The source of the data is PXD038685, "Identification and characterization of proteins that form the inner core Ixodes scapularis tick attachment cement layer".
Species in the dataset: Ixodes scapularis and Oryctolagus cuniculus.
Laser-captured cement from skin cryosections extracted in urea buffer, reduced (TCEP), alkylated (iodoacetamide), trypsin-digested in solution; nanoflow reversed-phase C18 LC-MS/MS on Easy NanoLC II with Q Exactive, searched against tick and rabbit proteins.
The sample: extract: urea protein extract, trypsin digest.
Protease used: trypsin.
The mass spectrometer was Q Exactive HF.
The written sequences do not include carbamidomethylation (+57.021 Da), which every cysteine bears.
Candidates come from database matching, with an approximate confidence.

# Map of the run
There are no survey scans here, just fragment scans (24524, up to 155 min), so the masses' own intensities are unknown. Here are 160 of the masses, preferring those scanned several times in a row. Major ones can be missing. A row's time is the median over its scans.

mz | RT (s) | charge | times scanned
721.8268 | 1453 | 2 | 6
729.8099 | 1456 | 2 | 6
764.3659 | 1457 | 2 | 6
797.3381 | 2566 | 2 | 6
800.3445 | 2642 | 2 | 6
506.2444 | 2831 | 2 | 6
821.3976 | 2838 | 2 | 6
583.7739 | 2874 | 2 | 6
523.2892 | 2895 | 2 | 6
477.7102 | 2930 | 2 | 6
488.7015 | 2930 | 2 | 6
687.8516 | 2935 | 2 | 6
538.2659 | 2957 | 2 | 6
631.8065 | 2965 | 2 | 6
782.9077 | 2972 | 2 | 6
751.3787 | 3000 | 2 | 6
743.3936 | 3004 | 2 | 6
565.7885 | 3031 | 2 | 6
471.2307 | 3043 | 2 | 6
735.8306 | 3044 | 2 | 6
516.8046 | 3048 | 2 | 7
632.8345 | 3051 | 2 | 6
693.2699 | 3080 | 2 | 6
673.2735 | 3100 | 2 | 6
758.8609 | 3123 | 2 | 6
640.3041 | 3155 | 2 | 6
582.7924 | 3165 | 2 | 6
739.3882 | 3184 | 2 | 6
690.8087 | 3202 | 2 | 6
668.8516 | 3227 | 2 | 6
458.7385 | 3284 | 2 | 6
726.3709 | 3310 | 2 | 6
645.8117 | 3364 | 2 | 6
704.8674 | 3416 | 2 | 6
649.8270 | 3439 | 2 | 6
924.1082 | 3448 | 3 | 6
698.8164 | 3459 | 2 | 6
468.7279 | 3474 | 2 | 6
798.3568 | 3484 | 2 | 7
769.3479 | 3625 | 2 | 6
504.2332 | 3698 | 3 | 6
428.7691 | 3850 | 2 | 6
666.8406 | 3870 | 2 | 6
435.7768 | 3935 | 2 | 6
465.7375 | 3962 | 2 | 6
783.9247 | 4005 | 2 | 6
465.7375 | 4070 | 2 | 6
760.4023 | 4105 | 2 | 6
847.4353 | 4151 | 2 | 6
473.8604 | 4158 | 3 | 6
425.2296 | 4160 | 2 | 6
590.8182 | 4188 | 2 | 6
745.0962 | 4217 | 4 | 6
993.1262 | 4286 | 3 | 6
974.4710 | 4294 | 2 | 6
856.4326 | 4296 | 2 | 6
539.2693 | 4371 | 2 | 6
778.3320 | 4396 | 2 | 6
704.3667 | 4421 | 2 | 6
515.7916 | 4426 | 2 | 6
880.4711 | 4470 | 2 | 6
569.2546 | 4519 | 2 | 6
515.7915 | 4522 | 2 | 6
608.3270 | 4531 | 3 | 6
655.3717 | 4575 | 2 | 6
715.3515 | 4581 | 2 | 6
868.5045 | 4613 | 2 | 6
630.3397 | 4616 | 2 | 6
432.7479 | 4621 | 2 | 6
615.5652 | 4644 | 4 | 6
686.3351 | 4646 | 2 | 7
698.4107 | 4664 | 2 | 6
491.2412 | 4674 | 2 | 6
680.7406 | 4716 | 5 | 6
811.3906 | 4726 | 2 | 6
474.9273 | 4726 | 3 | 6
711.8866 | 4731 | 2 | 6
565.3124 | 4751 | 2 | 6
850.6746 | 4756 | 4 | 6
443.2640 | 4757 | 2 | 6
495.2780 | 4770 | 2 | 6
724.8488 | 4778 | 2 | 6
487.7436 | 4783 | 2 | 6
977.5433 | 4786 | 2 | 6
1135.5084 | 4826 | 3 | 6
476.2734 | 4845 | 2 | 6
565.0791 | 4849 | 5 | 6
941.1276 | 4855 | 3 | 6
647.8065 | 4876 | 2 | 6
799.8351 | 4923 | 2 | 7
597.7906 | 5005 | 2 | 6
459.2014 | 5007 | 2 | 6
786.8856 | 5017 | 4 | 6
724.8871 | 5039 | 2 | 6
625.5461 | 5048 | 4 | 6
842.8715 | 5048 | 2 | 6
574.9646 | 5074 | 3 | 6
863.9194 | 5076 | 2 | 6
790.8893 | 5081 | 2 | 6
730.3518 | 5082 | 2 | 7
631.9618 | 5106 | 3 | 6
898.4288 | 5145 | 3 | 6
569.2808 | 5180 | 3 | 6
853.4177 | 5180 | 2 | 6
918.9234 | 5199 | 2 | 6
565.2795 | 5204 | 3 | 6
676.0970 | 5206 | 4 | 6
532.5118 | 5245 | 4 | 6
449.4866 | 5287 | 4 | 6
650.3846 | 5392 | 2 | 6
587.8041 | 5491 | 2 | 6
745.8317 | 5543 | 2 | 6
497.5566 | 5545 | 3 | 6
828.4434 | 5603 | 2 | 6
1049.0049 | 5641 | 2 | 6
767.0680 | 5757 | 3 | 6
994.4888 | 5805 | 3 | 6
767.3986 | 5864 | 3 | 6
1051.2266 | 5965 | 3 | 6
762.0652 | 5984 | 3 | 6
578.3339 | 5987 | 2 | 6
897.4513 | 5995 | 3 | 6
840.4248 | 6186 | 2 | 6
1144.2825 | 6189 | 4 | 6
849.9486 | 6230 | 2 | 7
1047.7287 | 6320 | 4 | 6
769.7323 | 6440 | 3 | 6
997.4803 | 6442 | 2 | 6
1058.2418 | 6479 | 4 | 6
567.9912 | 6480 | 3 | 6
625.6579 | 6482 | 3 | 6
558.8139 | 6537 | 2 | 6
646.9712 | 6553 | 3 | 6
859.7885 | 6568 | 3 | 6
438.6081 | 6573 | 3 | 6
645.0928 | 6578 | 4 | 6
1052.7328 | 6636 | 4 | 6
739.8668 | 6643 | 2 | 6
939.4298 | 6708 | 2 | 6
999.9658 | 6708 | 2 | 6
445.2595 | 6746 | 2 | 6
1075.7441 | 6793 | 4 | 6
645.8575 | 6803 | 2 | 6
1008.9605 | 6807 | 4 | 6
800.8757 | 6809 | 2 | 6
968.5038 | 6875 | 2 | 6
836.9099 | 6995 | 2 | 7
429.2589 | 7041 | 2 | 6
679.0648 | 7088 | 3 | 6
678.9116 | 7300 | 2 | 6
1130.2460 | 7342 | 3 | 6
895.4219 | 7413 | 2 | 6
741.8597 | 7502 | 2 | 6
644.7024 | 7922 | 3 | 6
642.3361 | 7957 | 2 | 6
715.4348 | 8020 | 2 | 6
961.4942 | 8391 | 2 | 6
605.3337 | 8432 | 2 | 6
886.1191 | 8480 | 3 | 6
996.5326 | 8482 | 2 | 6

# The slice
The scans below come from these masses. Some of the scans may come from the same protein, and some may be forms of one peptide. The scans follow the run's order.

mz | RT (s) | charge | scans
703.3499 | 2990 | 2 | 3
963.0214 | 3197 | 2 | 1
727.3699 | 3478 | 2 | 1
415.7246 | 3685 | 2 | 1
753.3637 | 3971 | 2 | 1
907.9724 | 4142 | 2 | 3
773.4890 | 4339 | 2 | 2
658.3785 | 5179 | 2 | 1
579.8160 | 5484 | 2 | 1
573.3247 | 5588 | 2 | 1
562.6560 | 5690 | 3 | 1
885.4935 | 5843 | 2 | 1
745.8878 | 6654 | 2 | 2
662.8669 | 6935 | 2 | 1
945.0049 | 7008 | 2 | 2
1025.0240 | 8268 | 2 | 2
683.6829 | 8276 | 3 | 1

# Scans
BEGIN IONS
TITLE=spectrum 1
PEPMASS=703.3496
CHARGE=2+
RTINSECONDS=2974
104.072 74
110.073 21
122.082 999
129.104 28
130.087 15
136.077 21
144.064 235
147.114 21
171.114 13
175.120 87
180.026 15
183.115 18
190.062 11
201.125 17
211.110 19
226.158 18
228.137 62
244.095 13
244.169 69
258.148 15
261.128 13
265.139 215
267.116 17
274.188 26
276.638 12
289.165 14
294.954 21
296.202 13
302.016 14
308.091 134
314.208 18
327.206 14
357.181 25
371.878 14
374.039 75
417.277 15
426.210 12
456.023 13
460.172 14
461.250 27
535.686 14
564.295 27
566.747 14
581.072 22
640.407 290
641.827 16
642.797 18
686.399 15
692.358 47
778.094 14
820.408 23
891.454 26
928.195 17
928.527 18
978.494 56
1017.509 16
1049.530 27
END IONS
Possible sequences:
1) LNEASAQQQFNR (90%)
From: Spectrin alpha chain, putative (IscW_ISCW000012, B7P1U8)
Explained peaks: 175.120: y1 | 211.110: b2-NH3 | 228.137: b2 | 289.165: y2 | 357.181: b3 | 564.295: y4 | 692.358: y5 | 820.408: y6 | 891.454: y7 | 978.494: y8 | 1049.530: y9

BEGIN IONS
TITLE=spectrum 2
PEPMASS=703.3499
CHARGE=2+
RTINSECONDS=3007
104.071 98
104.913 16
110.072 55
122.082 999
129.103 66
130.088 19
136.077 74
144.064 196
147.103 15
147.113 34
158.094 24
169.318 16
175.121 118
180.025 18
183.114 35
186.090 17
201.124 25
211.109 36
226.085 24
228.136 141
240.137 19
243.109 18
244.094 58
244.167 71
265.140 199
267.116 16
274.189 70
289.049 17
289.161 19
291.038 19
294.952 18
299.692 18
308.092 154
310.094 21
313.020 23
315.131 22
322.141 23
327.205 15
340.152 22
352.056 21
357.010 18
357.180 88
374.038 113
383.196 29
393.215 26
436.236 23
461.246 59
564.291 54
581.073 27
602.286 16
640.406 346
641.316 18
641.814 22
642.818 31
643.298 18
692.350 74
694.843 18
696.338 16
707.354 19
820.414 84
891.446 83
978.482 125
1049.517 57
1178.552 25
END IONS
Same precursor as scan 1. Shared peaks include scan 1's y1, y2, y4, y5, y6, y7, y8 and y9.
Possible sequences:
1) LNEASAQQQFNR (99%)
From: Spectrin alpha chain, putative (IscW_ISCW000012, B7P1U8)
Explained peaks: 158.094: y1-NH3 | 175.121: y1 | 211.109: b2-NH3 | 228.136: b2 | 289.161: y2 | 315.131: internal-NEA | 340.152: b3-NH3 | 357.180: b3 | 436.236: y3 | 564.291: y4 | 692.350: y5 | 694.843: precursor-NH3 2+ | 696.338: b7-H2O | 820.414: y6 | 891.446: y7 | 978.482: y8 | 1049.517: y9 | 1178.552: y10

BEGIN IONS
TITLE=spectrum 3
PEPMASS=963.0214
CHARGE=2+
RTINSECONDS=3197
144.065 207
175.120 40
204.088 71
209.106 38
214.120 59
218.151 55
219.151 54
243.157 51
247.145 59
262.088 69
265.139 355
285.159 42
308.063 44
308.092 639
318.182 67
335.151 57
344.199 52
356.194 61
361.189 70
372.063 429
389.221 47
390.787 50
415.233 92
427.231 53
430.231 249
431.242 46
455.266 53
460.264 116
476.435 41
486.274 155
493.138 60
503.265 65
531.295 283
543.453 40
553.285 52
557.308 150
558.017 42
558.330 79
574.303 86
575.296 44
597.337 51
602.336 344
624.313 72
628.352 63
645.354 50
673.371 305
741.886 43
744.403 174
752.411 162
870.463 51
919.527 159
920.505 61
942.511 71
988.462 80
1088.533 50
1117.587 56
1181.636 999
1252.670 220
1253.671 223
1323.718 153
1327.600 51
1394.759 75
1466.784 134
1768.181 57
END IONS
Possible sequences:
1) FVAAAAAAAPAAGGGAAAKPDAK (99%)
From: 60S acidic ribosomal protein P0 (8030270, B7PRG2)
Explained peaks: 214.120: internal-AAA | 218.151: y2 | 219.151: a2 | 247.145: b2 | 285.159: internal-AAAA | 318.182: b3 | 389.221: b4 | 430.231: y4 | 460.264: b5 | 531.295: b6 | 558.330: y5 | 602.336: b7 | 673.371: b8 | 744.403: b9 | 942.511: y11 | 1181.636: y14 | 1252.670: y15 | 1253.671: y15 isotope | 1323.718: y16 | 1394.759: y17

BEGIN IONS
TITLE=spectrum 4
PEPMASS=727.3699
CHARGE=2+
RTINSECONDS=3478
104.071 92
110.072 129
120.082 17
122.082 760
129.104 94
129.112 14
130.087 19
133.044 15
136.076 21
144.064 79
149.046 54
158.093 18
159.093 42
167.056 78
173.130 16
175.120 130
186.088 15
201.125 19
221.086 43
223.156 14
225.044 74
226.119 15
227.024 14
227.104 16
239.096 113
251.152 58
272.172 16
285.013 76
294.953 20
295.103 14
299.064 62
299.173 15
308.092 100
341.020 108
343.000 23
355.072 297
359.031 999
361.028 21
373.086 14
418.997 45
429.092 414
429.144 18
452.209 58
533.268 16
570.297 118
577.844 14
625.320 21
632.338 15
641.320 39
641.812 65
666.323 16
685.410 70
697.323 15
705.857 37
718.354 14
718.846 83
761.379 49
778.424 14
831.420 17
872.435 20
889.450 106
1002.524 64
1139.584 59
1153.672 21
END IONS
Possible sequences:
1) WQHLQEVTQER (99%)
From: Spectrin alpha chain, putative (IscW_ISCW000012, B7P1U8)
Explained peaks: 110.072: immonium H | 158.093: y1-NH3 | 159.093: immonium W | 175.120: y1 | 452.209: b3 | 533.268: y4 | 570.297: y9 2+ | 625.320: y10-H2O 2+ | 632.338: y5 | 718.354: precursor-H2O 2+ | 718.846: precursor-NH3 2+ | 761.379: y6 | 889.450: y7 | 1002.524: y8 | 1139.584: y9

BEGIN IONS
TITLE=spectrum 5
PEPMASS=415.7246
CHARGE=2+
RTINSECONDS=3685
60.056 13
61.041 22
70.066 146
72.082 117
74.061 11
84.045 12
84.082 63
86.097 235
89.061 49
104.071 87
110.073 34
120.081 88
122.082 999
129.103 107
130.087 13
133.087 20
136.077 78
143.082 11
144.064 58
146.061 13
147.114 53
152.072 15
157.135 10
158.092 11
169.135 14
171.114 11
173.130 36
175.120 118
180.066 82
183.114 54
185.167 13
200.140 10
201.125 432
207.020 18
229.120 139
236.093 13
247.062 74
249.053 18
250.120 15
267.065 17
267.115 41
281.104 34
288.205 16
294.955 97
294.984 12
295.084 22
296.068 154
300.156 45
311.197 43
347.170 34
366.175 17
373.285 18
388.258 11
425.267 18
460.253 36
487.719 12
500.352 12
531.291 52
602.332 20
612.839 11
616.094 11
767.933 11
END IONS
Possible sequences:
1) DLAALGDR (75%)
2) anything else (25%)
From: Spectrin alpha chain, putative (IscW_ISCW000012, B7P1U8), if the peptide is right
Explained peaks: 86.097: immonium L/I | 158.092: y1-NH3 | 175.120: y1 | 201.125: a2 | 229.120: b2 | 300.156: b3 | 347.170: y3 | 460.253: y4 | 531.291: y5 | 602.332: y6

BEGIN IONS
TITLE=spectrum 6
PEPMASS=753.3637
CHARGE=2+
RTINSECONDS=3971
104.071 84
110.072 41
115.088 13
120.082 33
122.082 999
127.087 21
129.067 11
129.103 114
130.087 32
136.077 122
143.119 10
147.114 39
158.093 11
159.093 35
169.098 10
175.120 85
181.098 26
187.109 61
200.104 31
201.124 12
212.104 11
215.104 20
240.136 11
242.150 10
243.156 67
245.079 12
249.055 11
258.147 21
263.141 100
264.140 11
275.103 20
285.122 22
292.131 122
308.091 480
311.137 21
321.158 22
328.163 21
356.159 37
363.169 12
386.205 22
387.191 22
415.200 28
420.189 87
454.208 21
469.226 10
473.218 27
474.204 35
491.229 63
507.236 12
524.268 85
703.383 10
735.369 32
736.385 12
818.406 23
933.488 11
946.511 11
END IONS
Possible sequences:
1) DVDETKDWIQEK (90%)
From: Spectrin alpha chain, putative (IscW_ISCW000012, B7P1U8)
Explained peaks: 129.103: y1-H2O | 130.087: y1-NH3 | 147.114: y1 | 159.093: immonium W | 187.109: a2 | 215.104: b2 | 258.147: y2-H2O | 386.205: y3-H2O | 387.191: y3-NH3 | 703.383: y5 | 818.406: y6 | 946.511: y7

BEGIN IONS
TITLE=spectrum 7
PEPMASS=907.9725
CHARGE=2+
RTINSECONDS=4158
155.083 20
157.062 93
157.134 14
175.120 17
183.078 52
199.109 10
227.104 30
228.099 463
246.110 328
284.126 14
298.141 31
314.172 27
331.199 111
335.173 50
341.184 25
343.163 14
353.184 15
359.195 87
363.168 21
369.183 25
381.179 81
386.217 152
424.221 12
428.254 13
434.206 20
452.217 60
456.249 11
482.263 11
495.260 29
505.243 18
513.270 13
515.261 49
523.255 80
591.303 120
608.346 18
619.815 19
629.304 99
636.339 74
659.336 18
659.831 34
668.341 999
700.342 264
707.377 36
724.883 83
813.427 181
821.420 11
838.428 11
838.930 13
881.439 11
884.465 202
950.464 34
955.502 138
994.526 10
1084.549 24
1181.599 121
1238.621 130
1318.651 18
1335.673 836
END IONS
Possible sequences: no confident match

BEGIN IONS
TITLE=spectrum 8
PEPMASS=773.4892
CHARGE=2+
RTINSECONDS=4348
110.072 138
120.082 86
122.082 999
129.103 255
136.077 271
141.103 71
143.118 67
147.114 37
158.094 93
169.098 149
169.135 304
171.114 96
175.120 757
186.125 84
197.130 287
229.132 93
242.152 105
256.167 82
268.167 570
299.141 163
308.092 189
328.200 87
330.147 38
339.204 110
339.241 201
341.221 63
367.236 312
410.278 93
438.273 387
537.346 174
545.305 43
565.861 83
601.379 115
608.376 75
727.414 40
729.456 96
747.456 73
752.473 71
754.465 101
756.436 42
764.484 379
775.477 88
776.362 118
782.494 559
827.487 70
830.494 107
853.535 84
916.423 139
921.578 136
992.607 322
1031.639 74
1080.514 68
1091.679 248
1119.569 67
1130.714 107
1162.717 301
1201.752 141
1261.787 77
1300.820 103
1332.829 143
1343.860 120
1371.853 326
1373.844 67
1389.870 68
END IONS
Possible sequences: no peptide assigned

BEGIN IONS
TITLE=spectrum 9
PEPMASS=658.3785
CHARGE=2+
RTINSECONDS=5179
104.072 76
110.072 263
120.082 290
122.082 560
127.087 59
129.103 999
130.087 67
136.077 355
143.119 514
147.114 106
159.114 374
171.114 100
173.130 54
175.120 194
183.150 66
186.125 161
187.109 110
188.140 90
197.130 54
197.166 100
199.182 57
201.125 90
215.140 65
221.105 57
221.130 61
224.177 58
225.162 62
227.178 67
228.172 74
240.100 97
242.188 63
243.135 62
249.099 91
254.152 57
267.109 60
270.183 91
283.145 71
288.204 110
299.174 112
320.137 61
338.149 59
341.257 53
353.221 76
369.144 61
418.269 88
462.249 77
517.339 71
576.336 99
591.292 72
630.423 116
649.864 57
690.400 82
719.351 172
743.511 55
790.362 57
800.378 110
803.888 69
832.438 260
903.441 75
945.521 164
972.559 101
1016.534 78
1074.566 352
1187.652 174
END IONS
Possible sequences:
1) KLEIIQEWTR (99%)
From: Spectrin alpha chain, putative (IscW_ISCW000012, B7P1U8)
Explained peaks: 175.120: y1 | 224.177: b2-H2O | 225.162: b2-NH3 | 242.188: b2 | 353.221: b3-H2O | 462.249: y3 | 591.292: y4 | 649.864: precursor-NH3 2+ | 719.351: y5 | 832.438: y6 | 945.521: y7 | 1074.566: y8 | 1187.652: y9

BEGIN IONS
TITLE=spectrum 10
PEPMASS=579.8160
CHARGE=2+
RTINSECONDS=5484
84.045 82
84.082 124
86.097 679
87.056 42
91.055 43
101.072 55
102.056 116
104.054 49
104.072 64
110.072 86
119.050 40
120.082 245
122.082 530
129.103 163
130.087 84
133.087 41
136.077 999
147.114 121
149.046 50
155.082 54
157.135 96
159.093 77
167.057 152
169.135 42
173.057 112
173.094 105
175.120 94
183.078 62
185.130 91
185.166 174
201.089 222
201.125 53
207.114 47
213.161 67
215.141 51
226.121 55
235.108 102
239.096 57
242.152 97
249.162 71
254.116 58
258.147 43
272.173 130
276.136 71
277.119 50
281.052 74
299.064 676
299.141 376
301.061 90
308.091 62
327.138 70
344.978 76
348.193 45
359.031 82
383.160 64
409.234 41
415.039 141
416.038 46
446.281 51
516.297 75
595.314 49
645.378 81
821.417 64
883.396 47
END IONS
Possible sequences:
1) EAAELAQWIK (90%)
From: Spectrin alpha chain, putative (IscW_ISCW000012, B7P1U8)
Explained peaks: 84.045: immonium E-H2O | 84.082: immonium K-NH3 | 86.097: immonium L/I | 101.072: immonium Q | 102.056: a1 | 129.103: y1-H2O | 130.087: y1-NH3 | 147.114: y1 | 159.093: immonium W | 173.094: a2 | 183.078: b2-H2O | 201.089: b2 | 254.116: b3-H2O | 383.160: b4-H2O | 446.281: y3 | 645.378: y5

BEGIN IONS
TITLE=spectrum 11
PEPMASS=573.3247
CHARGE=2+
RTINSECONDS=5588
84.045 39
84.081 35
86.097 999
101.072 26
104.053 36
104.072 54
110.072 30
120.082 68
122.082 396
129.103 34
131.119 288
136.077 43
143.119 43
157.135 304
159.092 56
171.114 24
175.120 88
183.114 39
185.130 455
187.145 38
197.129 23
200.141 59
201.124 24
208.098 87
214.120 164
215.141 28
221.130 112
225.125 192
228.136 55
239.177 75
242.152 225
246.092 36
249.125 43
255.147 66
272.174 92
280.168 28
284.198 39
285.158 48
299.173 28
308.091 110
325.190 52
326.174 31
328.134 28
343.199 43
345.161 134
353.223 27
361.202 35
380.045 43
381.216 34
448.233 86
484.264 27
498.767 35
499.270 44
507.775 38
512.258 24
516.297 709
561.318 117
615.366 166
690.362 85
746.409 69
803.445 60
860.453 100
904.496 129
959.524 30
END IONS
Possible sequences:
1) LQTLELSWR (99%)
From: Spectrin alpha chain, putative (IscW_ISCW000012, B7P1U8)
Explained peaks: 84.045: immonium E-H2O | 86.097: immonium L/I | 101.072: immonium Q | 159.092: immonium W | 175.120: y1 | 225.125: b2-NH3 | 242.152: b2 | 325.190: b3-H2O | 326.174: b3-NH3 | 343.199: b3 | 361.202: y2 | 448.233: y3 | 507.775: y8-H2O 2+ | 561.318: y4 | 690.362: y5 | 803.445: y6 | 904.496: y7

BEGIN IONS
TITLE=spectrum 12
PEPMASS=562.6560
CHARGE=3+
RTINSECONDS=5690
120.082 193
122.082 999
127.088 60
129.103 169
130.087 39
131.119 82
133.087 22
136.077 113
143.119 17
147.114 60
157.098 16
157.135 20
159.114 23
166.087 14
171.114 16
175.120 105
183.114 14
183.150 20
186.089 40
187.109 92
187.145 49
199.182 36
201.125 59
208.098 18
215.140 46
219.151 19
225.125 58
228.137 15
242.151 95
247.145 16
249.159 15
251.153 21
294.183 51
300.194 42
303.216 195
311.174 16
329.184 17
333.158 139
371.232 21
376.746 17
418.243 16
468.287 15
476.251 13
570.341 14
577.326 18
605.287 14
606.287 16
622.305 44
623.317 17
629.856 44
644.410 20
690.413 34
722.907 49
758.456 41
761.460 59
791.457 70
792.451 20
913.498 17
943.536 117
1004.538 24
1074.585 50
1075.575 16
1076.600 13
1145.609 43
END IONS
Possible sequences:
1) IQSVLAMGQNLIDKR (99%)
From: Spectrin alpha chain, putative (IscW_ISCW000012, B7P1U8)
Explained peaks: 175.120: y1 | 225.125: b2-NH3 | 242.151: b2 | 300.194: internal-SVL | 303.216: y2 | 311.174: b3-H2O | 329.184: b3 | 371.232: internal-SVLA | 418.243: y3 | 629.856: y11 2+ | 644.410: y5 | 722.907: y13 2+ | 758.456: y6 | 943.536: y8 | 1074.585: y9 | 1145.609: y10

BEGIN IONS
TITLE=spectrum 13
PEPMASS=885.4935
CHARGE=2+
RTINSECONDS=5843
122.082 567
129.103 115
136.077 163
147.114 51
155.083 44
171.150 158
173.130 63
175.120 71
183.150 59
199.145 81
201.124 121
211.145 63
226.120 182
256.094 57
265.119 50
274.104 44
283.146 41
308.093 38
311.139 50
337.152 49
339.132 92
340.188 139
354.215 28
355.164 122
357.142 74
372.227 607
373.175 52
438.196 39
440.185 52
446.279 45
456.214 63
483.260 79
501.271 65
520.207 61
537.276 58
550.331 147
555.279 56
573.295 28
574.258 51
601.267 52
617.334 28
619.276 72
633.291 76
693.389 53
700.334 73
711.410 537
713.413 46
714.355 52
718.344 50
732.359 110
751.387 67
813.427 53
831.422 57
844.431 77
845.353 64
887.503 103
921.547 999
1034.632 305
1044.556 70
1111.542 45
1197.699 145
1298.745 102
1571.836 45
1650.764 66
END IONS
Possible sequences:
1) VVDGTTYLPLPLEPQK (99%)
From: Niemann-Pick type C1 domain-containing protein, putative (8052632, B7PQ14)
Explained peaks: 129.103: y1-H2O | 136.077: immonium Y | 147.114: y1 | 171.150: a2 | 183.150: internal-LP-CO | 199.145: b2 | 211.145: internal-LP | 226.120: internal-PQ | 256.094: internal-DGT-H2O | 265.119: internal-TY | 274.104: internal-DGT | 337.152: internal-EPQ-H2O | 340.188: internal-PLE | 354.215: y3-H2O | 355.164: internal-EPQ | 372.227: y3 | 373.175: internal-VDGT | 483.260: y4-H2O | 501.271: y4 | 550.331: internal-PLPLE | 555.279: b6-H2O | 573.295: b6 | 711.410: y6 | 718.344: b7-H2O | 921.547: y8 | 1034.632: y9 | 1197.699: y10 | 1298.745: y11 | 1571.836: y14

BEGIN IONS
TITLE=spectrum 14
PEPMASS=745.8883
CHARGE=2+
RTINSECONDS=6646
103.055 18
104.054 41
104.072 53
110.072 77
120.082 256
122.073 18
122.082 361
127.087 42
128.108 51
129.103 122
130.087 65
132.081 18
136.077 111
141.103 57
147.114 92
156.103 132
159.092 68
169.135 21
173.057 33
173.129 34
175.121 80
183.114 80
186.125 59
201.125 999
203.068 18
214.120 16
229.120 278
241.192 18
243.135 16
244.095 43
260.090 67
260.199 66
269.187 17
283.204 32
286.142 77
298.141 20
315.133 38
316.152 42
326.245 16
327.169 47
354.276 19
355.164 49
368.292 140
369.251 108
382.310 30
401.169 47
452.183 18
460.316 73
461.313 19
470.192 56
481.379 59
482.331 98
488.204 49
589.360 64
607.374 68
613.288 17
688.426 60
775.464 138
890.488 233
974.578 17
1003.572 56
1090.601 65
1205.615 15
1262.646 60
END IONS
Possible sequences:
1) DLGDSLDSVESLLK (99%)
From: Spectrin alpha chain, putative (IscW_ISCW000012, B7P1U8)
Explained peaks: 129.103: y1-H2O | 130.087: y1-NH3 | 147.114: y1 | 173.057: internal-GD | 201.125: a2 | 203.068: internal-DS | 229.120: b2 | 260.090: internal-GDS | 260.199: y2 | 286.142: b3 | 298.141: internal-DSL-H2O | 316.152: internal-DSL | 401.169: b4 | 460.316: y4 | 470.192: b5-H2O | 488.204: b5 | 589.360: y5 | 688.426: y6 | 775.464: y7 | 890.488: y8 | 1003.572: y9 | 1090.601: y10 | 1205.615: y11 | 1262.646: y12

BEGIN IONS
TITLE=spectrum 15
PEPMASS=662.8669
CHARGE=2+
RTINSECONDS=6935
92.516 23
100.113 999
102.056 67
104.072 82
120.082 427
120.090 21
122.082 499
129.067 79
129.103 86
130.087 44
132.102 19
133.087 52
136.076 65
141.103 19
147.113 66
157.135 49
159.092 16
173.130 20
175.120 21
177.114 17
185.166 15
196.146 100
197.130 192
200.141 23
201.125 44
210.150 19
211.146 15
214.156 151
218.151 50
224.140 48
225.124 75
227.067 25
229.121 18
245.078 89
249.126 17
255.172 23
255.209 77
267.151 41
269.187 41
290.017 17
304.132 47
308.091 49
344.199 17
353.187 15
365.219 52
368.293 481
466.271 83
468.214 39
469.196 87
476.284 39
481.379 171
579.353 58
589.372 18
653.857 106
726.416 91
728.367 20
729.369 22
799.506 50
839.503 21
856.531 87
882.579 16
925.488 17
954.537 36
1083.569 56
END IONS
Possible sequences:
1) QIEDLFLTFAK (99%)
From: Spectrin alpha chain, putative (IscW_ISCW000012, B7P1U8)
Explained peaks: 102.056: immonium E | 120.082: immonium F | 129.103: y1-H2O | 130.087: y1-NH3 | 147.113: y1 | 200.141: y2-H2O | 201.125: y2-NH3 | 214.156: a2 | 218.151: y2 | 224.140: b2-H2O | 225.124: b2-NH3 | 353.187: b3-H2O | 365.219: y3 | 466.271: y4 | 468.214: b4-H2O | 469.196: b4-NH3 | 579.353: y5 | 653.857: precursor-H2O 2+ | 726.416: y6 | 728.367: b6-H2O | 839.503: y7 | 954.537: y8 | 1083.569: y9

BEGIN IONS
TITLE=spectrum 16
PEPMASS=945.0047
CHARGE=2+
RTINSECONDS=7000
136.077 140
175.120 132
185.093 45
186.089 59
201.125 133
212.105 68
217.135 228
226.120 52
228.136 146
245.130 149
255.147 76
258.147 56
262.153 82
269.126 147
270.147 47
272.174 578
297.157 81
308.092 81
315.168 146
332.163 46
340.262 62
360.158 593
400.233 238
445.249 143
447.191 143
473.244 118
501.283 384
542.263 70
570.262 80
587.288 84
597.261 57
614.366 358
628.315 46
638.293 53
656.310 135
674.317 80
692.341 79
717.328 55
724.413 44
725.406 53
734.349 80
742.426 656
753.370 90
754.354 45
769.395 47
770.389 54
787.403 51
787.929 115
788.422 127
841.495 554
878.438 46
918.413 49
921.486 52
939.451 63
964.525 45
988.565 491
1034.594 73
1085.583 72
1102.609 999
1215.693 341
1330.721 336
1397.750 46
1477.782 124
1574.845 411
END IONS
Possible sequences:
1) GGLSPFDINFVQLTQPR (99%)
From: Niemann-Pick type C1 domain-containing protein, putative (8052632, B7PQ14)
Explained peaks: 175.120: y1 | 185.093: internal-SP | 201.125: internal-LS | 217.135: internal-PF-CO | 226.120: internal-QP | 228.136: b3 | 245.130: internal-PF | 255.147: y2-NH3 | 258.147: internal-GLS | 272.174: y2 | 297.157: b4-H2O | 315.168: b4 | 332.163: internal-SPF | 360.158: internal-PFD | 400.233: y3 | 445.249: internal-LSPF | 447.191: internal-SPFD | 473.244: internal-PFDI | 501.283: y4 | 587.288: internal-PFDIN | 614.366: y5 | 656.310: b7-H2O | 674.317: b7 | 724.413: y6-H2O | 725.406: y6-NH3 | 742.426: y6 | 769.395: b8-H2O | 787.403: b8 | 787.929: y13 2+ | 841.495: y7 | 988.565: y8 | 1085.583: y9-NH3 | 1102.609: y9 | 1215.693: y10 | 1330.721: y11 | 1477.782: y12 | 1574.845: y13

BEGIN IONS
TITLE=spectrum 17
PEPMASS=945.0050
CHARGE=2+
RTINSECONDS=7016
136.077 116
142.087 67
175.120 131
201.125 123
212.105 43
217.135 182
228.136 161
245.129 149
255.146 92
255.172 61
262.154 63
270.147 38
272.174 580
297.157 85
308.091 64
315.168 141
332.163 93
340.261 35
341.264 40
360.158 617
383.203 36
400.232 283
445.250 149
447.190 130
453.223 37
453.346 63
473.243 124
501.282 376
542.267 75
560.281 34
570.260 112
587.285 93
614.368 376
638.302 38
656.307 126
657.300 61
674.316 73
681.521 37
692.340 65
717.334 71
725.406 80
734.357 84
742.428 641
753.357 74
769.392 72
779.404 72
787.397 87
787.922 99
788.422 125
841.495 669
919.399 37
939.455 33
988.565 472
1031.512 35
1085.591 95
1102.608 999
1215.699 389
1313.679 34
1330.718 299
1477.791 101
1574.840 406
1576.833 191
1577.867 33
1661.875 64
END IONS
The same precursor as scan 16 and at about the same time. The peaks in common include that scan's y7, y8, y9, y10, y11, y12, y13 and y13 2+.
Possible sequences:
1) GGLSPFDINFVQLTQPR (99%)
From: Niemann-Pick type C1 domain-containing protein, putative (8052632, B7PQ14)
Explained peaks: 175.120: y1 | 201.125: internal-LS | 217.135: internal-PF-CO | 228.136: b3 | 245.129: internal-PF | 255.146: y2-NH3 | 272.174: y2 | 297.157: b4-H2O | 315.168: b4 | 332.163: internal-SPF | 360.158: internal-PFD | 383.203: y3-NH3 | 400.232: y3 | 445.250: internal-LSPF | 447.190: internal-SPFD | 473.243: internal-PFDI | 501.282: y4 | 587.285: internal-PFDIN | 614.368: y5 | 656.307: b7-H2O | 674.316: b7 | 725.406: y6-NH3 | 734.357: internal-PFDINF | 742.428: y6 | 769.392: b8-H2O | 779.404: y13-NH3 2+ | 787.397: b8 | 787.922: y13 2+ | 788.422: y13 2+ isotope | 841.495: y7 | 988.565: y8 | 1085.591: y9-NH3 | 1102.608: y9 | 1215.699: y10 | 1330.718: y11 | 1477.791: y12 | 1574.840: y13 | 1661.875: y14

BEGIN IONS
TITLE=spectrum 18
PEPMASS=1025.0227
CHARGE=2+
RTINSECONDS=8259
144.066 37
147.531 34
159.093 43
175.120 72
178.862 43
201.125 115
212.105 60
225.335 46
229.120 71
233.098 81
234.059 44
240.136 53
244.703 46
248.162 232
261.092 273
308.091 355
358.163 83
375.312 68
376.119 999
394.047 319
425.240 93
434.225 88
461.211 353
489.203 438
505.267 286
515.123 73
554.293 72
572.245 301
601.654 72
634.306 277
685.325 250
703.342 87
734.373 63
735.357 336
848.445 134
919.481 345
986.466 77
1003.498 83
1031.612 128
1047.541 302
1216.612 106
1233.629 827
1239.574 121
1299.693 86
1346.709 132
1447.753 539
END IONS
Possible sequences:
1) MEDIITLWQALTEAADTK (99%)
From: Spectrin alpha chain, putative (IscW_ISCW000012, B7P1U8)
Explained peaks: 159.093: immonium W | 201.125: internal-DI-CO | 229.120: internal-DI | 233.098: a2 | 248.162: y2 | 261.092: b2 | 358.163: internal-EDI | 376.119: b3 | 434.225: y4 | 461.211: a4 | 489.203: b4 | 505.267: y5 | 634.306: y6 | 685.325: b6-H2O | 703.342: b6 | 735.357: y7 | 848.445: y8 | 919.481: y9 | 1047.541: y10 | 1216.612: y11-NH3 | 1233.629: y11 | 1346.709: y12 | 1447.753: y13

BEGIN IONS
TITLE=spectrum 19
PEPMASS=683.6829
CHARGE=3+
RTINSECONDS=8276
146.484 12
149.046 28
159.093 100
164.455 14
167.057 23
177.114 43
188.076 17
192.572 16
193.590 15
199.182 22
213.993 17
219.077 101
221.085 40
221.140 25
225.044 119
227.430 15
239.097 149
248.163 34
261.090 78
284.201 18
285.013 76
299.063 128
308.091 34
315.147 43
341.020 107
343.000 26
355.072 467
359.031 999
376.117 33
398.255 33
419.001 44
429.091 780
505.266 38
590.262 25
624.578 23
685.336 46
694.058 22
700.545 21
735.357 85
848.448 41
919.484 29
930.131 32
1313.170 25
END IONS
The same neutral mass as scan 18, in a different charge state and at about the same time. Recurring here: scan 18's b2, b3, y2, y5, y7, y8 and y9.
Possible sequences:
1) MEDIITLWQALTEAADTK (90%)
From: Spectrin alpha chain, putative (IscW_ISCW000012, B7P1U8)
Explained peaks: 159.093: immonium W | 248.163: y2 | 261.090: b2 | 376.117: b3 | 505.266: y5 | 685.336: b6-H2O | 735.357: y7 | 848.448: y8 | 919.484: y9

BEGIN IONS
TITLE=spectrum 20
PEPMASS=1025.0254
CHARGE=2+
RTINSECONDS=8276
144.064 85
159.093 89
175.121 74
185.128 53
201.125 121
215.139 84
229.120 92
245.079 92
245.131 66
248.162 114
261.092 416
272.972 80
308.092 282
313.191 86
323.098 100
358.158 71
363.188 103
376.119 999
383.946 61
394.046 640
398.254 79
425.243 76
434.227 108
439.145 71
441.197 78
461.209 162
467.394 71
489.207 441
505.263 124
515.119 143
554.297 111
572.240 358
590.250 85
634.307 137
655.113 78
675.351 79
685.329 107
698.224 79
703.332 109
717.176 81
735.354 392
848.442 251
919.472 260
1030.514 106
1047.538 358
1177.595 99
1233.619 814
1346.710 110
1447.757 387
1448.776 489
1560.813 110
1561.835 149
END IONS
The same precursor as scan 18 and at about the same time. Shared peaks include that scan's y6, y7, y8, y9, y10, y11, y12 and y13.
Possible sequences:
1) MEDIITLWQALTEAADTK (99%)
From: Spectrin alpha chain, putative (IscW_ISCW000012, B7P1U8)
Explained peaks: 159.093: immonium W | 185.128: internal-AL | 201.125: internal-DI-CO | 215.139: internal-IT | 229.120: internal-DI | 245.079: internal-ED | 248.162: y2 | 261.092: b2 | 313.191: internal-QAL | 363.188: y3 | 376.119: b3 | 434.227: y4 | 461.209: a4 | 489.207: b4 | 505.263: y5 | 634.307: y6 | 685.329: b6-H2O | 703.332: b6 | 735.354: y7 | 848.442: y8 | 919.472: y9 | 1030.514: y10-NH3 | 1047.538: y10 | 1233.619: y11 | 1346.710: y12 | 1447.757: y13 | 1560.813: y14

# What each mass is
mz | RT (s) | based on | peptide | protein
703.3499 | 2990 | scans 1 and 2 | LNEASAQQQFNR | Spectrin alpha chain, putative (B7P1U8)
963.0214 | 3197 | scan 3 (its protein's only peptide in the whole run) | FVAAAAAAAPAAGGGAAAKPDAK | 60S acidic ribosomal protein P0 (B7PRG2) (rests on one peptide)
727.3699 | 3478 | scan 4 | WQHLQEVTQER | Spectrin alpha chain, putative (B7P1U8)
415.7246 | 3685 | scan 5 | DLAALGDR (uncertain) | Spectrin alpha chain, putative (B7P1U8), if the peptide is right
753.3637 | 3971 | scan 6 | DVDETKDWIQEK | Spectrin alpha chain, putative (B7P1U8)
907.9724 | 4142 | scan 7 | unknown | -
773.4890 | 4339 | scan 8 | unknown | -
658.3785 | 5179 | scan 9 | KLEIIQEWTR | Spectrin alpha chain, putative (B7P1U8)
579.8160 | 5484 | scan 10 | EAAELAQWIK | Spectrin alpha chain, putative (B7P1U8)
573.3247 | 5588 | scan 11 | LQTLELSWR | Spectrin alpha chain, putative (B7P1U8)
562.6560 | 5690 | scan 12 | IQSVLAMGQNLIDKR | Spectrin alpha chain, putative (B7P1U8)
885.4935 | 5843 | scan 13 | VVDGTTYLPLPLEPQK | Niemann-Pick type C1 domain-containing protein, putative (B7PQ14)
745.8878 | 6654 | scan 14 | DLGDSLDSVESLLK | Spectrin alpha chain, putative (B7P1U8)
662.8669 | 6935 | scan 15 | QIEDLFLTFAK | Spectrin alpha chain, putative (B7P1U8)
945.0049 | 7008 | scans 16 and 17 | GGLSPFDINFVQLTQPR | Niemann-Pick type C1 domain-containing protein, putative (B7PQ14)
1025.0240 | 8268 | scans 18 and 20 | MEDIITLWQALTEAADTK | Spectrin alpha chain, putative (B7P1U8)
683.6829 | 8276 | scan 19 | MEDIITLWQALTEAADTK | Spectrin alpha chain, putative (B7P1U8)

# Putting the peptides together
- Scans 1, 2, 4, 6, 9, 10, 11, 12, 14, 15, 18, 19 and 20: 10 peptides of Spectrin alpha chain, putative (IscW_ISCW000012, B7P1U8). These scans cover residues 502-515, 635-652, 656-667, 1037-1046, 1118-1128, 1144-1155, 1217-1226, 1507-1521, 1746-1754 and 1989-1999 of its 2368 residues. Scan 5 may belong here too.
- Scans 13, 16 and 17: 2 peptides of Niemann-Pick type C1 domain-containing protein, putative (8052632, B7PQ14). These scans cover residues 197-229 of its 249 residues.